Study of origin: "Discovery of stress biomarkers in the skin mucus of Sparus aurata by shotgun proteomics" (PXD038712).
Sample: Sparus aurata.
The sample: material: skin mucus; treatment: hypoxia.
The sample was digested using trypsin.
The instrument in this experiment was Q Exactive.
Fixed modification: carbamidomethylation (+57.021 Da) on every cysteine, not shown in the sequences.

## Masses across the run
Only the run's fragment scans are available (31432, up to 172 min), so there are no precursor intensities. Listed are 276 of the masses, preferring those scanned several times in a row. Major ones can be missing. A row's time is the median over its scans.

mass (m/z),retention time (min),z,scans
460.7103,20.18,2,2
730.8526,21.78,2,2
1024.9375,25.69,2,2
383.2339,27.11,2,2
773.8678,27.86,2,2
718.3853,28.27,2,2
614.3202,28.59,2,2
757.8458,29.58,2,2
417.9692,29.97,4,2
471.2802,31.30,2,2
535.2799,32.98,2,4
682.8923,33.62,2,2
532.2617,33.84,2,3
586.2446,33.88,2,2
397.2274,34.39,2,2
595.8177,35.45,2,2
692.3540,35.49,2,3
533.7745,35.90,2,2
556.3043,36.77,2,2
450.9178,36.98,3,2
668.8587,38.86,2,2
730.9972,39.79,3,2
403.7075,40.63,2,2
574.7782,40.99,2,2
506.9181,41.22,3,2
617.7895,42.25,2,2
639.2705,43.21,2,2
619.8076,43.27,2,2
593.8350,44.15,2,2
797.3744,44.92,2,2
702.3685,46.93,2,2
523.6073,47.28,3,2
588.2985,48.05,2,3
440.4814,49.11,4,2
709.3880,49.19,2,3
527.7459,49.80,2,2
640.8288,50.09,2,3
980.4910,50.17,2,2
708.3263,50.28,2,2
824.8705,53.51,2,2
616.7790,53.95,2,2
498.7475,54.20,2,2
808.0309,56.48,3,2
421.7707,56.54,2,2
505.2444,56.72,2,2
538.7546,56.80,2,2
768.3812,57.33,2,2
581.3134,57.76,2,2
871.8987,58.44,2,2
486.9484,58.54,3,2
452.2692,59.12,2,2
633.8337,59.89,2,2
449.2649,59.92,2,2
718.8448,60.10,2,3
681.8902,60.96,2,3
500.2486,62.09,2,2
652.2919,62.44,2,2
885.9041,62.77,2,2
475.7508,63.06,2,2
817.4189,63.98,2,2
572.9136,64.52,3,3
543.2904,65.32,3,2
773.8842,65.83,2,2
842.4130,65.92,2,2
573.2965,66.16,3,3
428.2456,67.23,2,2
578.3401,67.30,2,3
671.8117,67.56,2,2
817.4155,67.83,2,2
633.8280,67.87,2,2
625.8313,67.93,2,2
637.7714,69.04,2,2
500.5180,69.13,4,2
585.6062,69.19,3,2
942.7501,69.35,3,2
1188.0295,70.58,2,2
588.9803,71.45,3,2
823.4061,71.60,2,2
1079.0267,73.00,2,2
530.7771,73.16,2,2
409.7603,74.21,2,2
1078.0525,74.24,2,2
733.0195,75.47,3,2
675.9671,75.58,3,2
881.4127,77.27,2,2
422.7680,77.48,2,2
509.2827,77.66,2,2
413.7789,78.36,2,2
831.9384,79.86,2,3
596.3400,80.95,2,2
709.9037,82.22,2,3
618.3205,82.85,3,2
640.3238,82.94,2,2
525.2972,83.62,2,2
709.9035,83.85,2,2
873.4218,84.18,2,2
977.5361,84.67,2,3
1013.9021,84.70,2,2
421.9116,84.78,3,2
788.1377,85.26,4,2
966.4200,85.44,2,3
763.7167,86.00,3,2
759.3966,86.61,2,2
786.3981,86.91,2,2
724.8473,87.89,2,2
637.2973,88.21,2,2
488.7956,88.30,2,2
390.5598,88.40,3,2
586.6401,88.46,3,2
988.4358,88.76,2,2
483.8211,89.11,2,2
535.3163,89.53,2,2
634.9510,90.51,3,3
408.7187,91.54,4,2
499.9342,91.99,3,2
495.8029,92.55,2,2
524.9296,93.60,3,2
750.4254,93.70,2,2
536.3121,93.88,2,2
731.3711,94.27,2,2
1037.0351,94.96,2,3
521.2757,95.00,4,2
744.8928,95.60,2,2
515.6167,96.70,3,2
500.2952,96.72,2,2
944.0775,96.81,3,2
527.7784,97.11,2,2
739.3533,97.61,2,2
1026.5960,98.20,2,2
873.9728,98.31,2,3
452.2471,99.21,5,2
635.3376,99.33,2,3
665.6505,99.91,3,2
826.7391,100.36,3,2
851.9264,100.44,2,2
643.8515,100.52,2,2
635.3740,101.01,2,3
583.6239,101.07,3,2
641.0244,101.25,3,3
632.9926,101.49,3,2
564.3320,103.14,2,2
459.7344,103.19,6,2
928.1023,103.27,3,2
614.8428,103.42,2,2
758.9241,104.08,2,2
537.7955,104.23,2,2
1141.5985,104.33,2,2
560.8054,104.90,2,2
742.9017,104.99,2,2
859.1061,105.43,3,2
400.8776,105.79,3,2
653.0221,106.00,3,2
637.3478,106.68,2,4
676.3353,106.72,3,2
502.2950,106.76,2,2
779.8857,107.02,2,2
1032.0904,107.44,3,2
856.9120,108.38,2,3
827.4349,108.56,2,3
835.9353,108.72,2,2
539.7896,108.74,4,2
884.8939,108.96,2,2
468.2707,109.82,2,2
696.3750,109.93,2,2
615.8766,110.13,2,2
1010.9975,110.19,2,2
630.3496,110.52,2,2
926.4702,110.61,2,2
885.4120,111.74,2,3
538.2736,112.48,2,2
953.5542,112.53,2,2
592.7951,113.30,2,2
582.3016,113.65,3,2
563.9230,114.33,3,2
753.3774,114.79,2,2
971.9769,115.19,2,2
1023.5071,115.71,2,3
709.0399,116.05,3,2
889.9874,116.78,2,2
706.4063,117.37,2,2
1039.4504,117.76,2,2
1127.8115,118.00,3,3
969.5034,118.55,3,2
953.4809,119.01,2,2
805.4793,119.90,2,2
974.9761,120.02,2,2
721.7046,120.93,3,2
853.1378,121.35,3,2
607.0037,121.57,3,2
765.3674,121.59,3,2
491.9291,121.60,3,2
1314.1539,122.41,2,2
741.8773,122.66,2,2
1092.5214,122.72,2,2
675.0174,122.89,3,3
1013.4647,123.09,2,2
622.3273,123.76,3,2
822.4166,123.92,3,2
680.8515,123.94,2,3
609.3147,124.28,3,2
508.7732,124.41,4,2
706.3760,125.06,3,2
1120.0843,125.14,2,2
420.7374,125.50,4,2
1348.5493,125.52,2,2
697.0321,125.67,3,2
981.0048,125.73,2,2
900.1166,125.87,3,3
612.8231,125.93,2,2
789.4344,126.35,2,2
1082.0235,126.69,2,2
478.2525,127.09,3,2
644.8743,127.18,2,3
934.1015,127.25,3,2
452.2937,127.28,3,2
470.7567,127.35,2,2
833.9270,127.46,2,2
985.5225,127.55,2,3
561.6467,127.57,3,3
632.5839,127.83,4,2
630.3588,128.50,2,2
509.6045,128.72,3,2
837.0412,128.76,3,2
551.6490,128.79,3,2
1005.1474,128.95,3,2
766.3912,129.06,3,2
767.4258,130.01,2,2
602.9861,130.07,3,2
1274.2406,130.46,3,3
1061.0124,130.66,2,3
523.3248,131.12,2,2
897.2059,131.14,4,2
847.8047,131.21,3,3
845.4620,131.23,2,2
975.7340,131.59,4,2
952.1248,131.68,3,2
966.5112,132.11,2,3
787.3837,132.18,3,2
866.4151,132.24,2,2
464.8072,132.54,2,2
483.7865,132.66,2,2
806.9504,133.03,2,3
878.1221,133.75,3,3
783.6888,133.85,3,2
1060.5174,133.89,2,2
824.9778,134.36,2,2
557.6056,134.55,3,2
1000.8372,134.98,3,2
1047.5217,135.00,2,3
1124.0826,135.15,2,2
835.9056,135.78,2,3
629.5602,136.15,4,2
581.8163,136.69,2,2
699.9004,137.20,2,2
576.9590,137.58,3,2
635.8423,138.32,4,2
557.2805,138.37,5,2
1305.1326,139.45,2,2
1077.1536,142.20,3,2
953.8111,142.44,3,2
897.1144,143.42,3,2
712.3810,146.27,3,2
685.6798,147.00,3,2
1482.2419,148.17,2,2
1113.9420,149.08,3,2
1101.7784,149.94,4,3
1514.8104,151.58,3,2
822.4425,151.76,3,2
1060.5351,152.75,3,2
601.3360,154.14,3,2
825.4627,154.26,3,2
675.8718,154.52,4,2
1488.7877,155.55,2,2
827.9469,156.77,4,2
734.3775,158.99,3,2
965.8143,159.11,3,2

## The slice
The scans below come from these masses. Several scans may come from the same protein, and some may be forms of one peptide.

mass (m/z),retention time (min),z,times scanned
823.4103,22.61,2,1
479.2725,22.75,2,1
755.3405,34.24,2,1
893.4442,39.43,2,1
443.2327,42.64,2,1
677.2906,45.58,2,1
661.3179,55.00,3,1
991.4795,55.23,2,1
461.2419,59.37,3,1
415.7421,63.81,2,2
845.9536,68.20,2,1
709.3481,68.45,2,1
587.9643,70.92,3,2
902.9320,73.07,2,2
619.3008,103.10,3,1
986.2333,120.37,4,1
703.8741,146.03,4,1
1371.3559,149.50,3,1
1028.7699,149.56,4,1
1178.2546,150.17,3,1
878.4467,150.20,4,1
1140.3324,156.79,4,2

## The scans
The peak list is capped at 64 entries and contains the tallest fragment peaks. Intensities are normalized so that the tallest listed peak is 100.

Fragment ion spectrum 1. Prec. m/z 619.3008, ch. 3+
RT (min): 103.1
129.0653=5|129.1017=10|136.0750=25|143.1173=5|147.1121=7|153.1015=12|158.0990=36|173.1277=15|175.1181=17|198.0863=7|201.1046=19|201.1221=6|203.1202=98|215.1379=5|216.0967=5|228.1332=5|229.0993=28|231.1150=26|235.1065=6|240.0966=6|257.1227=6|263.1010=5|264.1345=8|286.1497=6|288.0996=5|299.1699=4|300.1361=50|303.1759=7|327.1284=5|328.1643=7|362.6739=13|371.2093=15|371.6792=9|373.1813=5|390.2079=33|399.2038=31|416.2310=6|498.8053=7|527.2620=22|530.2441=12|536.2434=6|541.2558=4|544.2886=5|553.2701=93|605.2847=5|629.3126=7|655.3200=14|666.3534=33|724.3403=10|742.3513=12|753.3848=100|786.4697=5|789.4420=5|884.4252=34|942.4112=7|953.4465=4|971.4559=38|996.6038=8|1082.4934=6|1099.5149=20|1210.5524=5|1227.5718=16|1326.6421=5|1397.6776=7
Rank 1: MVPMAVQQSMSIYSQR
Confidence: 0.99
Competing matches: n/a
Fragment annotation: 136.0750 = Y immonium, 173.1277 = internal-SI-CO, 175.1181 = y1, 198.0863 = internal-QS-H2O, 201.1046 = internal-PM-CO, 201.1221 = internal-SI, 203.1202 = a2, 216.0967 = internal-QS, 228.1332 = internal-VQ, 229.0993 = internal-PM, 231.1150 = b2, 257.1227 = internal-QQ, 286.1497 = y2-NH3, 299.1699 = internal-AVQ, 300.1361 = internal-PMA, 303.1759 = y2, 328.1643 = b3, 373.1813 = y3-NH3, 390.2079 = y3, 399.2038 = internal-VPMA, 527.2620 = internal-PMAVQ, 530.2441 = b5, 536.2434 = y4-NH3, 541.2558 = y9-H2O^2, 553.2701 = y4, 605.2847 = y10-H2O^2, 629.3126 = b6, 655.3200 = internal-PMAVQQ, 666.3534 = y5, 753.3848 = y6, 884.4252 = y7, 953.4465 = y8-H2O, 971.4559 = y8, 1082.4934 = y9-NH3, 1099.5149 = y9, 1210.5524 = y10-NH3, 1227.5718 = y10, 1326.6421 = y11, 1397.6776 = y12

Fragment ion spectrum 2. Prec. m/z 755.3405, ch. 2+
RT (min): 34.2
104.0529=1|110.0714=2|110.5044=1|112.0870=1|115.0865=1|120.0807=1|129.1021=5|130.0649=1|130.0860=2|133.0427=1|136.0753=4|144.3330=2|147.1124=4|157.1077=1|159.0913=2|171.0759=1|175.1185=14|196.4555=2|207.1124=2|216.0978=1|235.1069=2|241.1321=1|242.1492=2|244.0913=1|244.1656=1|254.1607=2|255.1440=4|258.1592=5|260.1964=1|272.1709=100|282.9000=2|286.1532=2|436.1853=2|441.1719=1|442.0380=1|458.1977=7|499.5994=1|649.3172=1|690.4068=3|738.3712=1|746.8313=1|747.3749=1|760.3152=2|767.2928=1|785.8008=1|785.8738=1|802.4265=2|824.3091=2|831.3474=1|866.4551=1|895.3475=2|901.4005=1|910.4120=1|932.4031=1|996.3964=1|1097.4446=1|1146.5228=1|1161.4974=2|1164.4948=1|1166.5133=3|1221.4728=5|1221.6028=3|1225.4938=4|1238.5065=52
Rank 1: REGDIASCYADPR
Confidence: 0.90
Competing matches: n/a
Fragment annotation: 112.0870 = R-NH3 immonium, 133.0427 = C(cam) immonium, 136.0753 = Y immonium, 157.1077 = y1-H2O, 175.1185 = y1, 207.1124 = internal-YA-CO, 235.1069 = internal-YA, 254.1607 = y2-H2O, 255.1440 = y2-NH3, 272.1709 = y2, 286.1532 = b2, 436.1853 = b8-H2O^2, 441.1719 = b4-NH3, 458.1977 = b4, 746.8313 = precursor-NH3^2, 1221.4728 = b11-NH3, 1238.5065 = b11

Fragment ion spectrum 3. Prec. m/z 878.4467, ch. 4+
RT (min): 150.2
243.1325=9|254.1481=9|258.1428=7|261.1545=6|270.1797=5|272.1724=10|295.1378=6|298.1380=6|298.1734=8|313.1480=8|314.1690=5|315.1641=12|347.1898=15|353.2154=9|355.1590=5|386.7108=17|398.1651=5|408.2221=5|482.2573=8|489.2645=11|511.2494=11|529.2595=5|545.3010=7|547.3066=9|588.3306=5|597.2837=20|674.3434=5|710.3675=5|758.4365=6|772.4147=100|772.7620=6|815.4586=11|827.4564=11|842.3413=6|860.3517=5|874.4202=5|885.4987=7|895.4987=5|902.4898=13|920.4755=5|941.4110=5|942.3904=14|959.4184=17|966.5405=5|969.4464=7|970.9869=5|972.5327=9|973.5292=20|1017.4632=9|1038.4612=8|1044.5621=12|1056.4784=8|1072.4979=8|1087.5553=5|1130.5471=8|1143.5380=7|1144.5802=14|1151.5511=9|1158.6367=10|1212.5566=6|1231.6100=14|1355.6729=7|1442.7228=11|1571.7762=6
Rank 1: EATNLCNGVLASLNLPAALEDLSGDSIPQSIAEK
Confidence: 0.90
Competing matches: n/a
Fragment annotation: 243.1325 = internal-LE, 258.1428 = y2-H2O, 270.1797 = internal-GVL, 295.1378 = internal-PQS-H2O, 298.1734 = internal-SIP, 313.1480 = internal-PQS, 314.1690 = internal-ALE, 315.1641 = internal-SLN, 347.1898 = y3, 353.2154 = internal-LPAA, 386.7108 = y7^2, 398.1651 = b4-H2O, 482.2573 = internal-PAALE, 511.2494 = b5-H2O, 529.2595 = b5, 547.3066 = y5, 597.2837 = internal-PAALED, 772.4147 = y7, 842.3413 = b8-H2O, 860.3517 = b8, 885.4987 = y8, 941.4110 = b9-H2O, 942.3904 = b9-NH3, 959.4184 = b9, 970.9869 = y19^2, 972.5327 = y9, 1072.4979 = b10, 1087.5553 = y10, 1143.5380 = b11, 1144.5802 = y11, 1212.5566 = b12-H2O, 1231.6100 = y12

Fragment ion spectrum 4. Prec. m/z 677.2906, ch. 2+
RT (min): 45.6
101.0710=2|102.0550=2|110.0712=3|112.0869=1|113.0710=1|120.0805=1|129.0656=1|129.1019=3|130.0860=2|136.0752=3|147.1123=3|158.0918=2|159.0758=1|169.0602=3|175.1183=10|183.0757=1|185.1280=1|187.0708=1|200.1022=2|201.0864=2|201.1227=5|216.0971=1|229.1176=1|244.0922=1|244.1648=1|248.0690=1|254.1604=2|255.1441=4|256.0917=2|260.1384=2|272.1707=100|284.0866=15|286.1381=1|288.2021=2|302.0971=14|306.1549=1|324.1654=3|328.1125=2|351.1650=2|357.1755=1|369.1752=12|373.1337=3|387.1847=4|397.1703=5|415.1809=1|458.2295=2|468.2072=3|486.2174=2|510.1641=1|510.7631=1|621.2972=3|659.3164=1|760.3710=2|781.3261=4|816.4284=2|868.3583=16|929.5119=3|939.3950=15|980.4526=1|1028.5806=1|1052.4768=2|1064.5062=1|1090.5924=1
Compared with scan 2, the neutral mass is about 156.10 Da lighter. The peaks in common include that scan's y1 and y2. Moved by the same mass: scan 2's b4 to 302.0971 (b3 here).
Rank 1: EGDIASCYADPR
Confidence: 0.99
Competing matches: n/a
Fragment annotation: 102.0550 = a1, 112.0869 = R-NH3 immonium, 136.0752 = Y immonium, 158.0918 = y1-NH3, 159.0758 = a2, 169.0602 = b2-H2O, 175.1183 = y1, 185.1280 = internal-IA, 187.0708 = b2, 201.1227 = internal-DI-CO, 229.1176 = internal-DI, 248.0690 = internal-SC, 254.1604 = y2-H2O, 255.1441 = y2-NH3, 272.1707 = y2, 284.0866 = b3-H2O, 286.1381 = internal-GDI, 302.0971 = b3, 357.1755 = internal-GDIA, 387.1847 = a4, 397.1703 = b4-H2O, 415.1809 = b4, 458.2295 = y4, 468.2072 = b5-H2O, 486.2174 = b5, 510.1641 = internal-CYAD, 621.2972 = y5, 781.3261 = y6, 868.3583 = y7, 939.3950 = y8, 1052.4768 = y9

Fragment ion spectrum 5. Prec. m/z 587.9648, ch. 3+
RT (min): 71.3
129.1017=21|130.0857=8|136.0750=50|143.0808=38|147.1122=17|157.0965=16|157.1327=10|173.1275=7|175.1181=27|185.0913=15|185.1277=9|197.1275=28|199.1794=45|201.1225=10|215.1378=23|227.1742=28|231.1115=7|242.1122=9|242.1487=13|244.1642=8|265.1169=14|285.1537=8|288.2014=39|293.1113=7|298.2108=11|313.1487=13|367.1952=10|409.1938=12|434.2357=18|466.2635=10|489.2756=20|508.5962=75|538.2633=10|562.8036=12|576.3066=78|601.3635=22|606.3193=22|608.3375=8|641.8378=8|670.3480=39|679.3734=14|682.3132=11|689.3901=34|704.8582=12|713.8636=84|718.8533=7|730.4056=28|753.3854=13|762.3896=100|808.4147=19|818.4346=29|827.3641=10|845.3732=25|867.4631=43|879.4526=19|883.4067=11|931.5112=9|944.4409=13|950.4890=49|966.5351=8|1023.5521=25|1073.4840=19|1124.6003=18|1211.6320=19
Rank 1: LASAHDSYVEISSNLR
Confidence: 0.99
Competing matches: n/a
Fragment annotation: 136.0750 = Y immonium, 157.1327 = a2, 175.1181 = y1, 185.1277 = b2, 244.1642 = a3, 288.2014 = y2, 489.2756 = y4, 576.3066 = y5, 682.3132 = b7, 689.3901 = y6, 818.4346 = y7, 827.3641 = b8-H2O, 845.3732 = b8, 944.4409 = b9, 1073.4840 = b10

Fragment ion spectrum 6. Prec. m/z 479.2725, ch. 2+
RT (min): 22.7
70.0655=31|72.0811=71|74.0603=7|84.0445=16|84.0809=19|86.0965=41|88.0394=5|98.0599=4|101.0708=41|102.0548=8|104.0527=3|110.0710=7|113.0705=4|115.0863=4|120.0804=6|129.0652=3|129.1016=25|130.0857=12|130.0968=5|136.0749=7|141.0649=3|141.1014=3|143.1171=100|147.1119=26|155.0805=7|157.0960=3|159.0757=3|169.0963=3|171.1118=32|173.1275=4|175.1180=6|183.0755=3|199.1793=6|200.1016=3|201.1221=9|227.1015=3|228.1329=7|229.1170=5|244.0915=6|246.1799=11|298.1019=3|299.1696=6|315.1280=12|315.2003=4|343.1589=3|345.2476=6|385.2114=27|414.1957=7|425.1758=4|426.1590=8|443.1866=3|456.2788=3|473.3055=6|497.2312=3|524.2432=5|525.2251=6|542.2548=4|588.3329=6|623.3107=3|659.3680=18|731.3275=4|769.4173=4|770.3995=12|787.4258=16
Rank 1: AVQADQVVK
Confidence: 0.99
Competing matches: n/a
Fragment annotation: 72.0811 = V immonium, 84.0445 = Q-NH3 immonium, 84.0809 = K-NH3 immonium, 88.0394 = D immonium, 101.0708 = Q immonium, 129.1016 = y1-H2O, 130.0857 = y1-NH3, 143.1171 = a2, 147.1119 = y1, 171.1118 = b2, 200.1016 = internal-QA, 228.1329 = internal-VQ, 244.0915 = internal-DQ, 246.1799 = y2, 299.1696 = b3, 315.1280 = internal-QAD, 343.1589 = internal-DQV, 345.2476 = y3, 385.2114 = y7-H2O^2, 414.1957 = internal-VQAD, 443.1866 = internal-QADQ, 456.2788 = y4-NH3, 473.3055 = y4, 588.3329 = y5, 659.3680 = y6, 769.4173 = y7-H2O, 770.3995 = y7-NH3, 787.4258 = y7

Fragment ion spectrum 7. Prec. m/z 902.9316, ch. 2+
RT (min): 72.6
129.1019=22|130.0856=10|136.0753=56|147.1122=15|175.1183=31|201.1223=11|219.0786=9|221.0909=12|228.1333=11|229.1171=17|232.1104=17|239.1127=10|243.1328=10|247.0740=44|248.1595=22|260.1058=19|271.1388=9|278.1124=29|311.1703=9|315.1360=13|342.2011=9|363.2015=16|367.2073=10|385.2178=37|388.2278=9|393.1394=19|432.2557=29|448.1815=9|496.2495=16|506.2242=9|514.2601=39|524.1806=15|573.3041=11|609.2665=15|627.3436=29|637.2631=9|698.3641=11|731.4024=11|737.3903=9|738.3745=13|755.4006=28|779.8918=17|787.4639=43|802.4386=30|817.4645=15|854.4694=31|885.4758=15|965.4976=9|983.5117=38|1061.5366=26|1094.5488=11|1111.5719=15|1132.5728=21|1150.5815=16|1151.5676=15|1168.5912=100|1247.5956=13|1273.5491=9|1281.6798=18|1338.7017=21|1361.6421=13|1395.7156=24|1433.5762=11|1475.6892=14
Rank 1: MDYGGLGQEVQIEHTK
Confidence: 0.99
Competing matches: n/a
Fragment annotation: 129.1019 = y1-H2O, 130.0856 = y1-NH3, 136.0753 = Y immonium, 147.1122 = y1, 201.1223 = internal-EV-CO, 219.0786 = a2, 221.0909 = internal-YG, 228.1333 = internal-VQ, 229.1171 = internal-EV, 239.1127 = internal-HT, 243.1328 = internal-IE, 247.0740 = b2, 248.1595 = y2, 278.1124 = internal-YGG, 367.2073 = y3-H2O, 385.2178 = y3, 393.1394 = internal-DYGG, 496.2495 = y4-H2O, 514.2601 = y4, 524.1806 = b5, 609.2665 = a6, 627.3436 = y5, 637.2631 = b6, 698.3641 = y13^2, 737.3903 = y6-H2O, 738.3745 = y6-NH3, 755.4006 = y6, 779.8918 = y14^2, 854.4694 = y7, 965.4976 = y8-H2O, 983.5117 = y8, 1094.5488 = y9-NH3, 1111.5719 = y9, 1150.5815 = y10-H2O, 1151.5676 = y10-NH3, 1168.5912 = y10, 1281.6798 = y11, 1338.7017 = y12, 1395.7156 = y13

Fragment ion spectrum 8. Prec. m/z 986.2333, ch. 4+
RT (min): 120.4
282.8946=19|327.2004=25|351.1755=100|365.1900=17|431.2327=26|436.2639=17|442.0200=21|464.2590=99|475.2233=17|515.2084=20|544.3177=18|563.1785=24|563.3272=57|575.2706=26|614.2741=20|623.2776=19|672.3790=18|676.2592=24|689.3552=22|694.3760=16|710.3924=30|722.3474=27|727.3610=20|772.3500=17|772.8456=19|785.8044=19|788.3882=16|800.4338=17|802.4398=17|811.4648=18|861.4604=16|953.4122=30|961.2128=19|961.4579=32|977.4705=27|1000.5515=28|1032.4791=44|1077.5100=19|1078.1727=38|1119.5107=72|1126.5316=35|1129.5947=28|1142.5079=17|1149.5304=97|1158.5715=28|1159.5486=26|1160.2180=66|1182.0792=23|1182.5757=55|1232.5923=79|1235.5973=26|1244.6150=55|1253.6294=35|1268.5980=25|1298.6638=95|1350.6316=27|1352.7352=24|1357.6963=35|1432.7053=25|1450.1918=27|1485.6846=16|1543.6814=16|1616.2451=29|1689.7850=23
Rank 1: VHNLVFSSSATVYGDPQ[Deamidated]RLPIDEQHPVGGCTNPYGK isolated at M+1
Confidence: 0.60
Competing matches: VHNLVFSSSATVYGDPQRLPIDEQHPVGGCTNPYGK isolated at M+2 - 0.15; VHNLVFSSSATVYGDPQRLPIDEQ[Deamidated]HPVGGCTNPYGK isolated at M+1 - 0.15
A deamidated peptide is hard to tell from a heavier isotope of the unmodified one.
Fragment annotation under the best match: 327.2004 = internal-NLV, 351.1755 = b3, 365.1900 = internal-HNL, 436.2639 = a4, 464.2590 = b4, 563.3272 = b5, 575.2706 = y11^2, 710.3924 = b6, 772.3500 = y14^2, 772.8456 = y14^2 M+1, 953.4122 = y9, 961.2128 = y35^4, 961.4579 = y35^4 M+1, 1149.5304 = y11, 1182.5757 = y21^2, 1235.5973 = y34^3, 1268.5980 = y23^2, 1450.1918 = y26^2, 1485.6846 = y27^2, 1543.6814 = y14, 1616.2451 = y30^2, 1689.7850 = y31^2

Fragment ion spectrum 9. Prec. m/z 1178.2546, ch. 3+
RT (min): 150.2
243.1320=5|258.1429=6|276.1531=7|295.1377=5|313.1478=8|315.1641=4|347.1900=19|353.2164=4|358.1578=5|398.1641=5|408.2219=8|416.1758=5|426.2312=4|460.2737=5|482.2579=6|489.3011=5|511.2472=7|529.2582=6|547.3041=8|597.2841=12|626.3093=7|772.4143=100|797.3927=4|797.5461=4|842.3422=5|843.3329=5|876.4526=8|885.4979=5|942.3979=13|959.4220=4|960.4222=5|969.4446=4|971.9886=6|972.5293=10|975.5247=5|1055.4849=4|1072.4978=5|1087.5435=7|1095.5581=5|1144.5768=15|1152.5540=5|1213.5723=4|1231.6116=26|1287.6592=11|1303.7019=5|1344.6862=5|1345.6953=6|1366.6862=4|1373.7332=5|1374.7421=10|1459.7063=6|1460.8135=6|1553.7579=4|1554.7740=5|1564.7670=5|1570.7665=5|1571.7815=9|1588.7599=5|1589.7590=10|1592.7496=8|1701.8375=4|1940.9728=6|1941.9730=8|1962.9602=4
Rank 1: unassigned

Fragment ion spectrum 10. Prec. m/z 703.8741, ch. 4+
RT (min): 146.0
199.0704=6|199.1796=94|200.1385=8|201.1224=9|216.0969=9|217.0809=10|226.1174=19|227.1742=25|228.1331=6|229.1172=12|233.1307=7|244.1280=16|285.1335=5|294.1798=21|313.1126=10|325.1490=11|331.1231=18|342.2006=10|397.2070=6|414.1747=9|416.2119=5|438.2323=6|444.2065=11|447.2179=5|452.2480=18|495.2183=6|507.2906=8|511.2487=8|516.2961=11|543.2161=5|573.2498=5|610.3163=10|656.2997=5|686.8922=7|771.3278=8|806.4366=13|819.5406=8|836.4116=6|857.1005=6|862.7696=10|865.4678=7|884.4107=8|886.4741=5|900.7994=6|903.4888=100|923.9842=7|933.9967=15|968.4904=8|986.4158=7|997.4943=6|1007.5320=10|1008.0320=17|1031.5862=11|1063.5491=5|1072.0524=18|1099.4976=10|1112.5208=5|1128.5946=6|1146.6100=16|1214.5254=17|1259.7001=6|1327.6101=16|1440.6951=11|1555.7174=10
Rank 1: LLDTNIEFHELDLLDKPGLENVFK
Confidence: 0.99
Competing matches: n/a
Fragment annotation: 199.0704 = internal-DT-H2O, 199.1796 = a2, 200.1385 = internal-NI-CO, 201.1224 = internal-LD-CO, 216.0969 = internal-TN, 217.0809 = internal-DT, 227.1742 = b2, 228.1331 = internal-NI, 229.1172 = internal-LD, 244.1280 = internal-DK, 285.1335 = internal-FH, 294.1798 = y2, 313.1126 = internal-DTN-H2O, 331.1231 = internal-DTN, 342.2006 = b3, 397.2070 = internal-PGLE, 414.1747 = internal-EFH, 444.2065 = internal-LDTN, 452.2480 = y8^2, 495.2183 = internal-HELD, 507.2906 = y4, 511.2487 = internal-PGLEN, 516.2961 = y9^2, 543.2161 = internal-EFHE, 610.3163 = internal-PGLENV, 686.8922 = y12^2, 806.4366 = y7, 862.7696 = y22^3, 865.4678 = y15^2, 903.4888 = y8, 933.9967 = y16^2, 1007.5320 = y17^2, 1008.0320 = y17^2 M+1, 1031.5862 = y9, 1072.0524 = y18^2, 1128.5946 = y19^2, 1146.6100 = y10, 1259.7001 = y11, 1440.6951 = b12

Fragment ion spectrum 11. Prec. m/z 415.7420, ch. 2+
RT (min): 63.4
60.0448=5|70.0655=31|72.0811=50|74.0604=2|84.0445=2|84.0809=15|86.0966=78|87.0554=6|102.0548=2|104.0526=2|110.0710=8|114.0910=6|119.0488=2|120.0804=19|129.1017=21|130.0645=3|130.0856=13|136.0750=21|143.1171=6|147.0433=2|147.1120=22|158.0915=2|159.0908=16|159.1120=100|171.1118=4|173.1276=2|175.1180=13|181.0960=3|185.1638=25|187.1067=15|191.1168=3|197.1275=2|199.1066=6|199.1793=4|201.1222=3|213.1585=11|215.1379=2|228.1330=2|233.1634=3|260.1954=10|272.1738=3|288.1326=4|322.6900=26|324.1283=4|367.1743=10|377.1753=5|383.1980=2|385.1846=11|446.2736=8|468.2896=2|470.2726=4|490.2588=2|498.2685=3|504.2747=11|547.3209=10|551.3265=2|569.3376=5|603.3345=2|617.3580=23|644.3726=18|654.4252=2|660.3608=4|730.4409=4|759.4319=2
Rank 1: GLGLIDSR
Confidence: 0.99
Competing matches: n/a
Fragment annotation: 60.0448 = S immonium, 86.0966 = L/I immonium, 143.1171 = a2, 158.0915 = y1-NH3, 171.1118 = b2, 175.1180 = y1, 228.1330 = b3, 377.1753 = y3, 490.2588 = y4, 660.3608 = y6

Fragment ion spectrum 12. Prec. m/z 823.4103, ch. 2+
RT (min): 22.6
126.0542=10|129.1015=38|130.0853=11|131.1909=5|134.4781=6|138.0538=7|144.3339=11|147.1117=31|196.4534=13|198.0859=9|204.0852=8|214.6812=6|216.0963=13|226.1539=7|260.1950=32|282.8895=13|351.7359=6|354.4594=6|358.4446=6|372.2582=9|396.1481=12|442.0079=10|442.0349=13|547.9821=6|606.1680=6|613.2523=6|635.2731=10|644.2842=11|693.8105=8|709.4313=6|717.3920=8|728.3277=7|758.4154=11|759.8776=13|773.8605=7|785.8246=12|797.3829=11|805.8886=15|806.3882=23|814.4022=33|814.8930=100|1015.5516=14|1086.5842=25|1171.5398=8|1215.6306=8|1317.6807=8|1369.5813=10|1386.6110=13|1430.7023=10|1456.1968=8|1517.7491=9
Rank 1: QSNTEANQREEVLK
Confidence: 0.99
Competing matches: n/a
Fragment annotation: 129.1015 = y1-H2O, 130.0853 = y1-NH3, 147.1117 = y1, 198.0859 = b2-H2O, 216.0963 = b2, 260.1950 = y2, 613.2523 = b6-H2O, 635.2731 = b11-H2O^2, 644.2842 = b11^2, 693.8105 = b12^2, 814.4022 = precursor-H2O^2, 814.8930 = precursor-NH3^2, 1015.5516 = y8, 1086.5842 = y9, 1215.6306 = y10, 1369.5813 = b12-NH3, 1386.6110 = b12, 1430.7023 = y12, 1517.7491 = y13

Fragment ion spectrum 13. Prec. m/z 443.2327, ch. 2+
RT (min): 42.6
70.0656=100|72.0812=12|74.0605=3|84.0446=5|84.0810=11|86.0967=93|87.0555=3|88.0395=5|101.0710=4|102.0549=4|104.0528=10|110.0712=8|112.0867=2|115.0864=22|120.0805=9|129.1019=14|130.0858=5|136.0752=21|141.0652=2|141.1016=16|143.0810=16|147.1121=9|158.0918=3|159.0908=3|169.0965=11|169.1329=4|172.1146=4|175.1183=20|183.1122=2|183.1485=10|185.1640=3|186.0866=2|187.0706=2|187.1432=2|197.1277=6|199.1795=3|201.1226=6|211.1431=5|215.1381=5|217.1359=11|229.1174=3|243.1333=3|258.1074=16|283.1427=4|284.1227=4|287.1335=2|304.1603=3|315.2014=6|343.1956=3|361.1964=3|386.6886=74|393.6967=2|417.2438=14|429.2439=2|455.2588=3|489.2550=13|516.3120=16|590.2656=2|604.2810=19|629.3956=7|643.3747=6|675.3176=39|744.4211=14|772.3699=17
Rank 1: LPADQWR
Confidence: 0.99
Competing matches: n/a
Fragment annotation: 70.0656 = P immonium, 84.0446 = Q-NH3 immonium, 86.0967 = L/I immonium, 88.0395 = D immonium, 101.0710 = Q immonium, 112.0867 = R-NH3 immonium, 141.1016 = internal-PA-CO, 158.0918 = y1-NH3, 159.0908 = W immonium, 169.0965 = internal-PA, 175.1183 = y1, 183.1485 = a2, 187.0706 = internal-AD, 211.1431 = b2, 284.1227 = internal-PAD, 361.1964 = y2, 386.6886 = y6^2, 489.2550 = y3, 604.2810 = y4, 675.3176 = y5, 772.3699 = y6

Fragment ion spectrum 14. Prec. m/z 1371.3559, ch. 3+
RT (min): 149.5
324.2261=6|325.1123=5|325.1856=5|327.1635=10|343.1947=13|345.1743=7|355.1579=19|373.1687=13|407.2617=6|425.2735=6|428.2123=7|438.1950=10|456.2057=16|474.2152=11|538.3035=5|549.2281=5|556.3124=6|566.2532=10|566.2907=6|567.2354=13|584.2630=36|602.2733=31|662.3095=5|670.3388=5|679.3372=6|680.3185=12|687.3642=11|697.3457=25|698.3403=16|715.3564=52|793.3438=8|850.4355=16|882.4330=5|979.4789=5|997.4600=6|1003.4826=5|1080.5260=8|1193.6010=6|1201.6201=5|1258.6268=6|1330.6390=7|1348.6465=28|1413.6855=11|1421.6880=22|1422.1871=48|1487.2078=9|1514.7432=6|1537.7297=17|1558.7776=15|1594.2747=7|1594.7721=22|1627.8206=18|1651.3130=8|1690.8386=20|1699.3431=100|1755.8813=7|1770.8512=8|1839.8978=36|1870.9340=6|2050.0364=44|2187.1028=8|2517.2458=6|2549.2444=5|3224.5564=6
Rank 1: N[Deamidated]GSITQIPILTMPNDDITHPIPDLTGYITEGQVYIDR
Confidence: 0.99
Competing matches: n/a
Fragment annotation: 324.2261 = internal-IPI, 325.1856 = internal-ITQ-H2O, 343.1947 = internal-ITQ, 345.1743 = a4, 355.1579 = b4-H2O, 373.1687 = b4, 425.2735 = internal-PILT, 456.2057 = b5-H2O, 474.2152 = b5, 556.3124 = internal-PILTM, 566.2907 = y4, 584.2630 = b6-H2O, 602.2733 = b6, 687.3642 = a7, 697.3457 = b7-H2O, 715.3564 = b7, 850.4355 = y7, 979.4789 = y8, 1080.5260 = y9, 1193.6010 = y10, 1258.6268 = y22^2, 1413.6855 = y12, 1421.6880 = y25^2, 1422.1871 = y25^2 M+1, 1487.2078 = y26^2, 1514.7432 = y13, 1537.7297 = y27^2, 1558.7776 = b29-NH3^2, 1594.2747 = y28^2, 1594.7721 = y28^2 M+1, 1627.8206 = y14, 1651.3130 = b31-H2O^2, 1690.8386 = y30-NH3^2, 1699.3431 = y30^2, 1755.8813 = y31^2, 1839.8978 = y16, 2050.0364 = y18, 2187.1028 = y19

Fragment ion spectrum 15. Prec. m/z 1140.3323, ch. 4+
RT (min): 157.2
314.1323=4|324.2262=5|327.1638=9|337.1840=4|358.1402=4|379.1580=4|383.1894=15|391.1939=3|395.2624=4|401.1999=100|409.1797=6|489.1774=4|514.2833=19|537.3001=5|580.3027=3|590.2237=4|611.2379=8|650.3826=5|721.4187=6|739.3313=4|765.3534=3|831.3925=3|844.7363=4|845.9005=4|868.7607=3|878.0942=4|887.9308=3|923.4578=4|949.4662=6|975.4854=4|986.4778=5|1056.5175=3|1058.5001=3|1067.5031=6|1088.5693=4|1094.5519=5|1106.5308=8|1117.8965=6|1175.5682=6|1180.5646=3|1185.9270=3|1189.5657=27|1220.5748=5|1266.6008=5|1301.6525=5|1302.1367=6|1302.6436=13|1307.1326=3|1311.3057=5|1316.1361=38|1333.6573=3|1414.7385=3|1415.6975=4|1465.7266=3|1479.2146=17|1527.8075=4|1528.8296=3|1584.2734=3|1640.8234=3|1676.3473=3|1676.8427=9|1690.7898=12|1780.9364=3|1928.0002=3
Rank 1: no peptide assigned

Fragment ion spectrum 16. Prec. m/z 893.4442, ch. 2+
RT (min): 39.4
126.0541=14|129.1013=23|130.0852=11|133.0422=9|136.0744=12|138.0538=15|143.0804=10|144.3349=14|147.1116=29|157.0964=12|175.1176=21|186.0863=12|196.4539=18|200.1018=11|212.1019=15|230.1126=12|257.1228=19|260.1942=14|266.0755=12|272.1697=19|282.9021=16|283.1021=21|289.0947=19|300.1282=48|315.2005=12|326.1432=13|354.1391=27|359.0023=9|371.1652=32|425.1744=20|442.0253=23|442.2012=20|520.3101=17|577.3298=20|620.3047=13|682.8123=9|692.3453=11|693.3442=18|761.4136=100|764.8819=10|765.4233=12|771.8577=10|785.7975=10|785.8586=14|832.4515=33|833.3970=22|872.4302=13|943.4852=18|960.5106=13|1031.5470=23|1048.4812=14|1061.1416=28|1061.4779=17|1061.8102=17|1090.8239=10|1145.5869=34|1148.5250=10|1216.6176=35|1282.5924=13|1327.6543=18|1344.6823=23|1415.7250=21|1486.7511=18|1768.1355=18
Rank 1: NGQAAQANAQAPSGPYIK
Confidence: 0.99
Competing matches: n/a
Fragment annotation: 129.1013 = y1-H2O, 130.0852 = y1-NH3, 136.0744 = Y immonium, 143.0804 = internal-AA, 147.1116 = y1, 186.0863 = internal-GQ, 200.1018 = internal-QA, 257.1228 = internal-GQA, 260.1942 = y2, 283.1021 = b3-NH3, 300.1282 = b3, 354.1391 = b4-NH3, 371.1652 = b4, 425.1744 = b5-NH3, 442.2012 = b5, 520.3101 = y4, 577.3298 = y5, 761.4136 = y7, 832.4515 = y8, 943.4852 = y9-NH3, 960.5106 = y9, 1031.5470 = y10, 1145.5869 = y11, 1216.6176 = y12, 1327.6543 = y13-NH3, 1344.6823 = y13, 1415.7250 = y14, 1486.7511 = y15

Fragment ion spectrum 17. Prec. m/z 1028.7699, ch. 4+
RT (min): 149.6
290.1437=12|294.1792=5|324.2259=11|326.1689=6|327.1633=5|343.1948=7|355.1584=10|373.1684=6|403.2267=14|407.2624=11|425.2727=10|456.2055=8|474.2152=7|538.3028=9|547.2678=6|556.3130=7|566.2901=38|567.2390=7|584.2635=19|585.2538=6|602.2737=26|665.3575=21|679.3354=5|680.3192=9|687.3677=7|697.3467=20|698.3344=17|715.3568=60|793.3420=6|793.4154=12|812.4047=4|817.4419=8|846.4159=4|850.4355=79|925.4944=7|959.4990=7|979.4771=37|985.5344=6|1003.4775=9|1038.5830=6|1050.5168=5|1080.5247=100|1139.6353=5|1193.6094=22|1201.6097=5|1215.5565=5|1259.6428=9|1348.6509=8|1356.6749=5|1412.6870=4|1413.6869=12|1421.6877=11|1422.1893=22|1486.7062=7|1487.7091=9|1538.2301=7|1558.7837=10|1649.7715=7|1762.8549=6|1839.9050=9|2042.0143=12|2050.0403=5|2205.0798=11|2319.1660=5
Same neutral mass as scan 14, in a different charge state and at about the same time. Recurring here: scan 14's y7, y8, y9, y10, y12, y16, y18 and y25^2.
Rank 1: N[Deamidated]GSITQIPILTMPNDDITHPIPDLTGYITEGQVYIDR
Confidence: 0.95
Competing matches: n/a
Fragment annotation: 290.1437 = y2, 324.2259 = internal-IPI, 326.1689 = internal-IPD, 343.1948 = internal-ITQ, 355.1584 = b4-H2O, 373.1684 = b4, 403.2267 = y3, 425.2727 = internal-PILT, 456.2055 = b5-H2O, 474.2152 = b5, 556.3130 = internal-PILTM, 566.2901 = y4, 584.2635 = b6-H2O, 602.2737 = b6, 665.3575 = y5, 697.3467 = b7-H2O, 698.3344 = b7-NH3, 715.3568 = b7, 793.4154 = y6, 812.4047 = b8, 850.4355 = y7, 925.4944 = b9, 979.4771 = y8, 1038.5830 = b10, 1080.5247 = y9, 1193.6094 = y10, 1356.6749 = y11, 1412.6870 = y25-H2O^2, 1413.6869 = y12, 1421.6877 = y25^2, 1422.1893 = y25^2 M+1, 1839.9050 = y16, 2050.0403 = y18

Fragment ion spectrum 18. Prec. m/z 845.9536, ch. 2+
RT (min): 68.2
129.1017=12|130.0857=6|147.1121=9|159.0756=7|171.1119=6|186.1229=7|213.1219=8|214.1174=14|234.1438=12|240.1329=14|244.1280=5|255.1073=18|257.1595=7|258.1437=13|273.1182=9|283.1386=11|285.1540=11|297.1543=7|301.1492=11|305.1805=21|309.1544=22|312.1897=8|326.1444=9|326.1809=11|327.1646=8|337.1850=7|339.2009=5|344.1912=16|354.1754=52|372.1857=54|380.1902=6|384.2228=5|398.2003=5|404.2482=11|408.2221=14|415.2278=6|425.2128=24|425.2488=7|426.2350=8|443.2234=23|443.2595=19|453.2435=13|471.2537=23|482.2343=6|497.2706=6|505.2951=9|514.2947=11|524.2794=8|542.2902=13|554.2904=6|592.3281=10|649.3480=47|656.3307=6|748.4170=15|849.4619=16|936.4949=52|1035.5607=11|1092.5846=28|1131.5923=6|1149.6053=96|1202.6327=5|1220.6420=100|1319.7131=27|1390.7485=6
Rank 1: GGVSAVAGGVSTVGSTVASK
Confidence: 0.99
Competing matches: n/a
Fragment annotation: 129.1017 = y1-H2O, 130.0857 = y1-NH3, 147.1121 = y1, 159.0756 = internal-SA, 171.1119 = internal-AV, 186.1229 = a3, 214.1174 = b3, 234.1438 = y2, 240.1329 = internal-VSA-H2O, 244.1280 = internal-GVS, 258.1437 = internal-VSA, 283.1386 = b4-H2O, 285.1540 = internal-VAGG, 301.1492 = b4, 305.1805 = y3, 344.1912 = a5, 354.1754 = b5-H2O, 372.1857 = b5, 404.2482 = y4, 443.2595 = a6, 453.2435 = b6-H2O, 471.2537 = b6, 505.2951 = y5, 514.2947 = a7, 524.2794 = b7-H2O, 542.2902 = b7, 592.3281 = y6, 649.3480 = y7, 656.3307 = b9, 748.4170 = y8, 849.4619 = y9, 936.4949 = y10, 1035.5607 = y11, 1092.5846 = y12, 1131.5923 = y13-H2O, 1149.6053 = y13, 1202.6327 = y14-H2O, 1220.6420 = y14, 1319.7131 = y15, 1390.7485 = y16

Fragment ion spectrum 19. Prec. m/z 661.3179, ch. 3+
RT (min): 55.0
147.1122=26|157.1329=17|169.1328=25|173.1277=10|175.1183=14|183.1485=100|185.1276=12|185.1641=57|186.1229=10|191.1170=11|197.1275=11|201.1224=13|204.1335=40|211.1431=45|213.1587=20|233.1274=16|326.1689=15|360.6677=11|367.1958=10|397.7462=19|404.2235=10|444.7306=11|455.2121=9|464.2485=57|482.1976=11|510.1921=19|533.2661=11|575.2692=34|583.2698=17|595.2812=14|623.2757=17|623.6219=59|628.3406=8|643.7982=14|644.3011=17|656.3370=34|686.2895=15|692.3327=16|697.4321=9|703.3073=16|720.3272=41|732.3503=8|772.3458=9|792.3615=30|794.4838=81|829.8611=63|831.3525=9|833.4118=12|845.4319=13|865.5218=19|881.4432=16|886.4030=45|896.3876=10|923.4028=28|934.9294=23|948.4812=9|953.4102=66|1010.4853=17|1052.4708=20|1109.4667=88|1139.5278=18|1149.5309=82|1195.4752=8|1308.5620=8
Rank 1: LPIDEQHPVGGCTNPYGK
Confidence: 0.99
Competing matches: n/a
Fragment annotation: 147.1122 = y1, 169.1328 = internal-PV-CO, 183.1485 = a2, 186.1229 = y2-H2O, 197.1275 = internal-PV, 204.1335 = y2, 211.1431 = b2, 326.1689 = internal-PID, 367.1958 = y3, 455.2121 = internal-PIDE, 464.2485 = y4, 510.1921 = internal-DEQH, 575.2692 = y11^2, 583.2698 = internal-PIDEQ, 623.6219 = y17^3, 643.7982 = y12^2, 644.3011 = y12^2 M+1, 720.3272 = internal-PIDEQH, 772.3458 = y14^2, 829.8611 = y15^2, 833.4118 = b7, 886.4030 = y16^2, 896.3876 = y8, 934.9294 = y17^2, 953.4102 = y9, 1052.4708 = y10, 1149.5309 = y11

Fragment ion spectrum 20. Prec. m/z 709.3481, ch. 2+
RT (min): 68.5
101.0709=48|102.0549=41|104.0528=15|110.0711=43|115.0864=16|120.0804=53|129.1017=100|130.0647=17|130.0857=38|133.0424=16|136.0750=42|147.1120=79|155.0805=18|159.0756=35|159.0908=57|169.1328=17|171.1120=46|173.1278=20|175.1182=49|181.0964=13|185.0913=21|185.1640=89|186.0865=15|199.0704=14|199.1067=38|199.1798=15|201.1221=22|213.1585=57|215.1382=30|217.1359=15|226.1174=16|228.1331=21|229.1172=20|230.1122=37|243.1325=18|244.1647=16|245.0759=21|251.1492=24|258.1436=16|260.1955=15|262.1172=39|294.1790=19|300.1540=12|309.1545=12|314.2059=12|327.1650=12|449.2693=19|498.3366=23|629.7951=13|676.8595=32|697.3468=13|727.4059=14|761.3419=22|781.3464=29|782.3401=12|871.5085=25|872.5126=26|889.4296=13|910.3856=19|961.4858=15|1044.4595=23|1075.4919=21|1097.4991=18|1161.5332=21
Rank 1: TGALDASHLEEFK
Confidence: 0.99
Competing matches: n/a
Fragment annotation: 102.0549 = E immonium, 110.0711 = H immonium, 120.0804 = F immonium, 129.1017 = y1-H2O, 130.0857 = y1-NH3, 147.1120 = y1, 159.0756 = b2, 230.1122 = b3, 294.1790 = y2, 889.4296 = y7, 1075.4919 = y9

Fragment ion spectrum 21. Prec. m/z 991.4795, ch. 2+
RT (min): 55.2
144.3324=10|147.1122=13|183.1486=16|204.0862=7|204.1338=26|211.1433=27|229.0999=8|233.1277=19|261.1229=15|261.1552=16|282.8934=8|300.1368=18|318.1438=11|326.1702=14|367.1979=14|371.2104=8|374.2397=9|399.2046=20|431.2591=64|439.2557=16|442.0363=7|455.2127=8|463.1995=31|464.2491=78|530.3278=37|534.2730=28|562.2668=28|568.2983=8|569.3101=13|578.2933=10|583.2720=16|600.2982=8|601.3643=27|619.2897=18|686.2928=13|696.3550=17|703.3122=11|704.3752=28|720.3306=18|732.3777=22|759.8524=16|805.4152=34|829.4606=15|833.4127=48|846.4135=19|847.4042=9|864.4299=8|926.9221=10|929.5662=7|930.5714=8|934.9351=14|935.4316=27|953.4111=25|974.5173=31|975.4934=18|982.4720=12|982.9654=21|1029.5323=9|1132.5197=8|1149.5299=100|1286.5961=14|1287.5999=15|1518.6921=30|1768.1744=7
The same neutral mass as scan 19, at another charge and at about the same time. Shared peaks include scan 19's b7, y1, y2, y3, y4, y9, y11 and y17^2.
Rank 1: LPIDEQHPVGGCTNPYGK
Confidence: 0.99
Competing matches: n/a
Fragment annotation: 147.1122 = y1, 183.1486 = a2, 204.1338 = y2, 211.1433 = b2, 233.1277 = internal-PY-CO, 261.1229 = internal-PY, 318.1438 = internal-PYG, 326.1702 = internal-PID, 367.1979 = y3, 439.2557 = b4, 455.2127 = internal-PIDE, 464.2491 = y4, 568.2983 = b5, 578.2933 = y5, 583.2720 = internal-PIDEQ, 696.3550 = b6, 720.3306 = internal-PIDEQH, 759.8524 = b14^2, 805.4152 = a7, 833.4127 = b7, 934.9351 = y17^2, 935.4316 = y17^2 M+1, 953.4111 = y9, 982.4720 = precursor-H2O^2, 982.9654 = precursor-NH3^2, 1029.5323 = b9, 1132.5197 = y11-NH3, 1149.5299 = y11, 1286.5961 = y12, 1287.5999 = y12 M+1, 1518.6921 = b14

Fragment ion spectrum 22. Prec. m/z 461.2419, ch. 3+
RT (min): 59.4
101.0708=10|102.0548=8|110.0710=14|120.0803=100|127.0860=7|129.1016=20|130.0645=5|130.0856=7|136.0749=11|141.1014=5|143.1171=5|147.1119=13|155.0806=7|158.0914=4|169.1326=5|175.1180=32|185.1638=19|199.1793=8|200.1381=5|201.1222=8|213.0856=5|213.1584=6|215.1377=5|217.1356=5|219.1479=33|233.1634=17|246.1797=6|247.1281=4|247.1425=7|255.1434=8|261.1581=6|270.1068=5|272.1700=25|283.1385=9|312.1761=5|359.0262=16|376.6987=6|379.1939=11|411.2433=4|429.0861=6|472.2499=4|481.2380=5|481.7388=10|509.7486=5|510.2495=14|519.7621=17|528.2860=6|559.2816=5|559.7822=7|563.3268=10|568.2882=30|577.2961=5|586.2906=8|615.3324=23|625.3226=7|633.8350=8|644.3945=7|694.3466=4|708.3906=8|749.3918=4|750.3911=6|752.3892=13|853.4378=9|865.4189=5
Rank 1: VFPGQTHGFVHR
Confidence: 0.99
Competing matches: n/a
Fragment annotation: 101.0708 = Q immonium, 110.0710 = H immonium, 120.0803 = F immonium, 127.0860 = internal-PG-CO, 155.0806 = internal-PG, 158.0914 = y1-NH3, 175.1180 = y1, 219.1479 = a2, 247.1425 = b2, 283.1385 = internal-PGQ, 312.1761 = y2, 376.6987 = y6^2, 379.1939 = y10^3, 411.2433 = y3, 519.7621 = y9^2, 559.2816 = y10-H2O^2, 568.2882 = y10^2, 615.3324 = y5, 752.3892 = y6, 853.4378 = y7

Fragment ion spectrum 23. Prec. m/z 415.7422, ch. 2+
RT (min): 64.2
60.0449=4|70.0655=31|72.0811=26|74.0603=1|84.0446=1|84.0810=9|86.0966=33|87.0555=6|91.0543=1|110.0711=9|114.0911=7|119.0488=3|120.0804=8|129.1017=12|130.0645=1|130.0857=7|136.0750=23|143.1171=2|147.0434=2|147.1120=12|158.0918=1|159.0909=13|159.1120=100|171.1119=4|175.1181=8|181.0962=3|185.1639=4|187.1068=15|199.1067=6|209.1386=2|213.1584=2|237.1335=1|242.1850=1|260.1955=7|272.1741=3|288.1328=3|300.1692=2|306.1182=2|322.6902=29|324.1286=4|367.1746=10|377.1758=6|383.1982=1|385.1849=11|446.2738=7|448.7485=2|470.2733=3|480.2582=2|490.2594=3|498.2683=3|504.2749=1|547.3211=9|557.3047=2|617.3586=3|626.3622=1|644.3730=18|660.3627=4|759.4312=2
Same precursor as scan 11. The peaks in common include that scan's b2, y1, y3, y4 and y6.
Rank 1: GLGLIDSR
Confidence: 0.90
Competing matches: n/a
Fragment annotation: 60.0449 = S immonium, 86.0966 = L/I immonium, 143.1171 = a2, 158.0918 = y1-NH3, 171.1119 = b2, 175.1181 = y1, 377.1758 = y3, 490.2594 = y4, 660.3627 = y6

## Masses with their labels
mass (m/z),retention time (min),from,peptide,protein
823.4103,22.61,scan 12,QSNTEANQREEVLK,pdcd6ip
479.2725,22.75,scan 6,AVQADQVVK,pdcd6ip
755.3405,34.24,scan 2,REGDIASCYADPR,GALE
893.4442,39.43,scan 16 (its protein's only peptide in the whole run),NGQAAQANAQAPSGPYIK,snap23 (rests on one peptide)
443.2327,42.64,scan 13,LPADQWR,Ig-like domain-containing protein (A0A671WF22)
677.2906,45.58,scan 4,EGDIASCYADPR,GALE
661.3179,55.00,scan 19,LPIDEQHPVGGCTNPYGK,GALE
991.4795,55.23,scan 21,LPIDEQHPVGGCTNPYGK,GALE
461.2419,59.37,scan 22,VFPGQTHGFVHR,CMBL
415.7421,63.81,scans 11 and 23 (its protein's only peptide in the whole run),GLGLIDSR,dnah9l (rests on one peptide)
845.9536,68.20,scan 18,GGVSAVAGGVSTVGSTVASK,Zgc:153675 (A0A671XZS8)
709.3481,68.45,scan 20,TGALDASHLEEFK,Uncharacterized LOC115581582 (A0A671THP2)
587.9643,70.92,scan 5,LASAHDSYVEISSNLR,pdcd6ip
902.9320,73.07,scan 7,MDYGGLGQEVQIEHTK,CMBL
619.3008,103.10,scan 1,MVPMAVQQSMSIYSQR,pdcd6ip
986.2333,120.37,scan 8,VHNLVFSSSATVYGDPQ[Deamidated]RLPIDEQHPVGGCTNPYGK isolated at M+1 (uncertain),GALE
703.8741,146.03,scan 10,LLDTNIEFHELDLLDKPGLENVFK,GALE
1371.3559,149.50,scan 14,N[Deamidated]GSITQIPILTMPNDDITHPIPDLTGYITEGQVYIDR,atp6v1ba
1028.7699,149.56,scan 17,N[Deamidated]GSITQIPILTMPNDDITHPIPDLTGYITEGQVYIDR,atp6v1ba
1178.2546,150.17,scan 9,unassigned,-
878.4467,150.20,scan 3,EATNLCNGVLASLNLPAALEDLSGDSIPQSIAEK,pdcd6ip
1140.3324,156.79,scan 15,unassigned,-

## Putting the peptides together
- Scans 1, 3, 5, 6 and 12: 5 peptides of Programmed cell death 6-interacting protein (pdcd6ip, A0A671U1Q6). These scans cover residues 357-372, 386-419, 501-509, 640-653 and 655-670 of its 935 residues.
- Scans 2, 4, 8, 10, 19 and 21: 5 peptides of UDP-glucose 4-epimerase (GALE, A0A671YU19). These scans cover residues 55-78, 124-159 and 300-312 of its 363 residues.
- Scans 7 and 22: 2 peptides of Carboxymethylenebutenolidase homolog (CMBL, A0A671XEN8). These scans cover residues 16-31 and 206-217 of its 245 residues.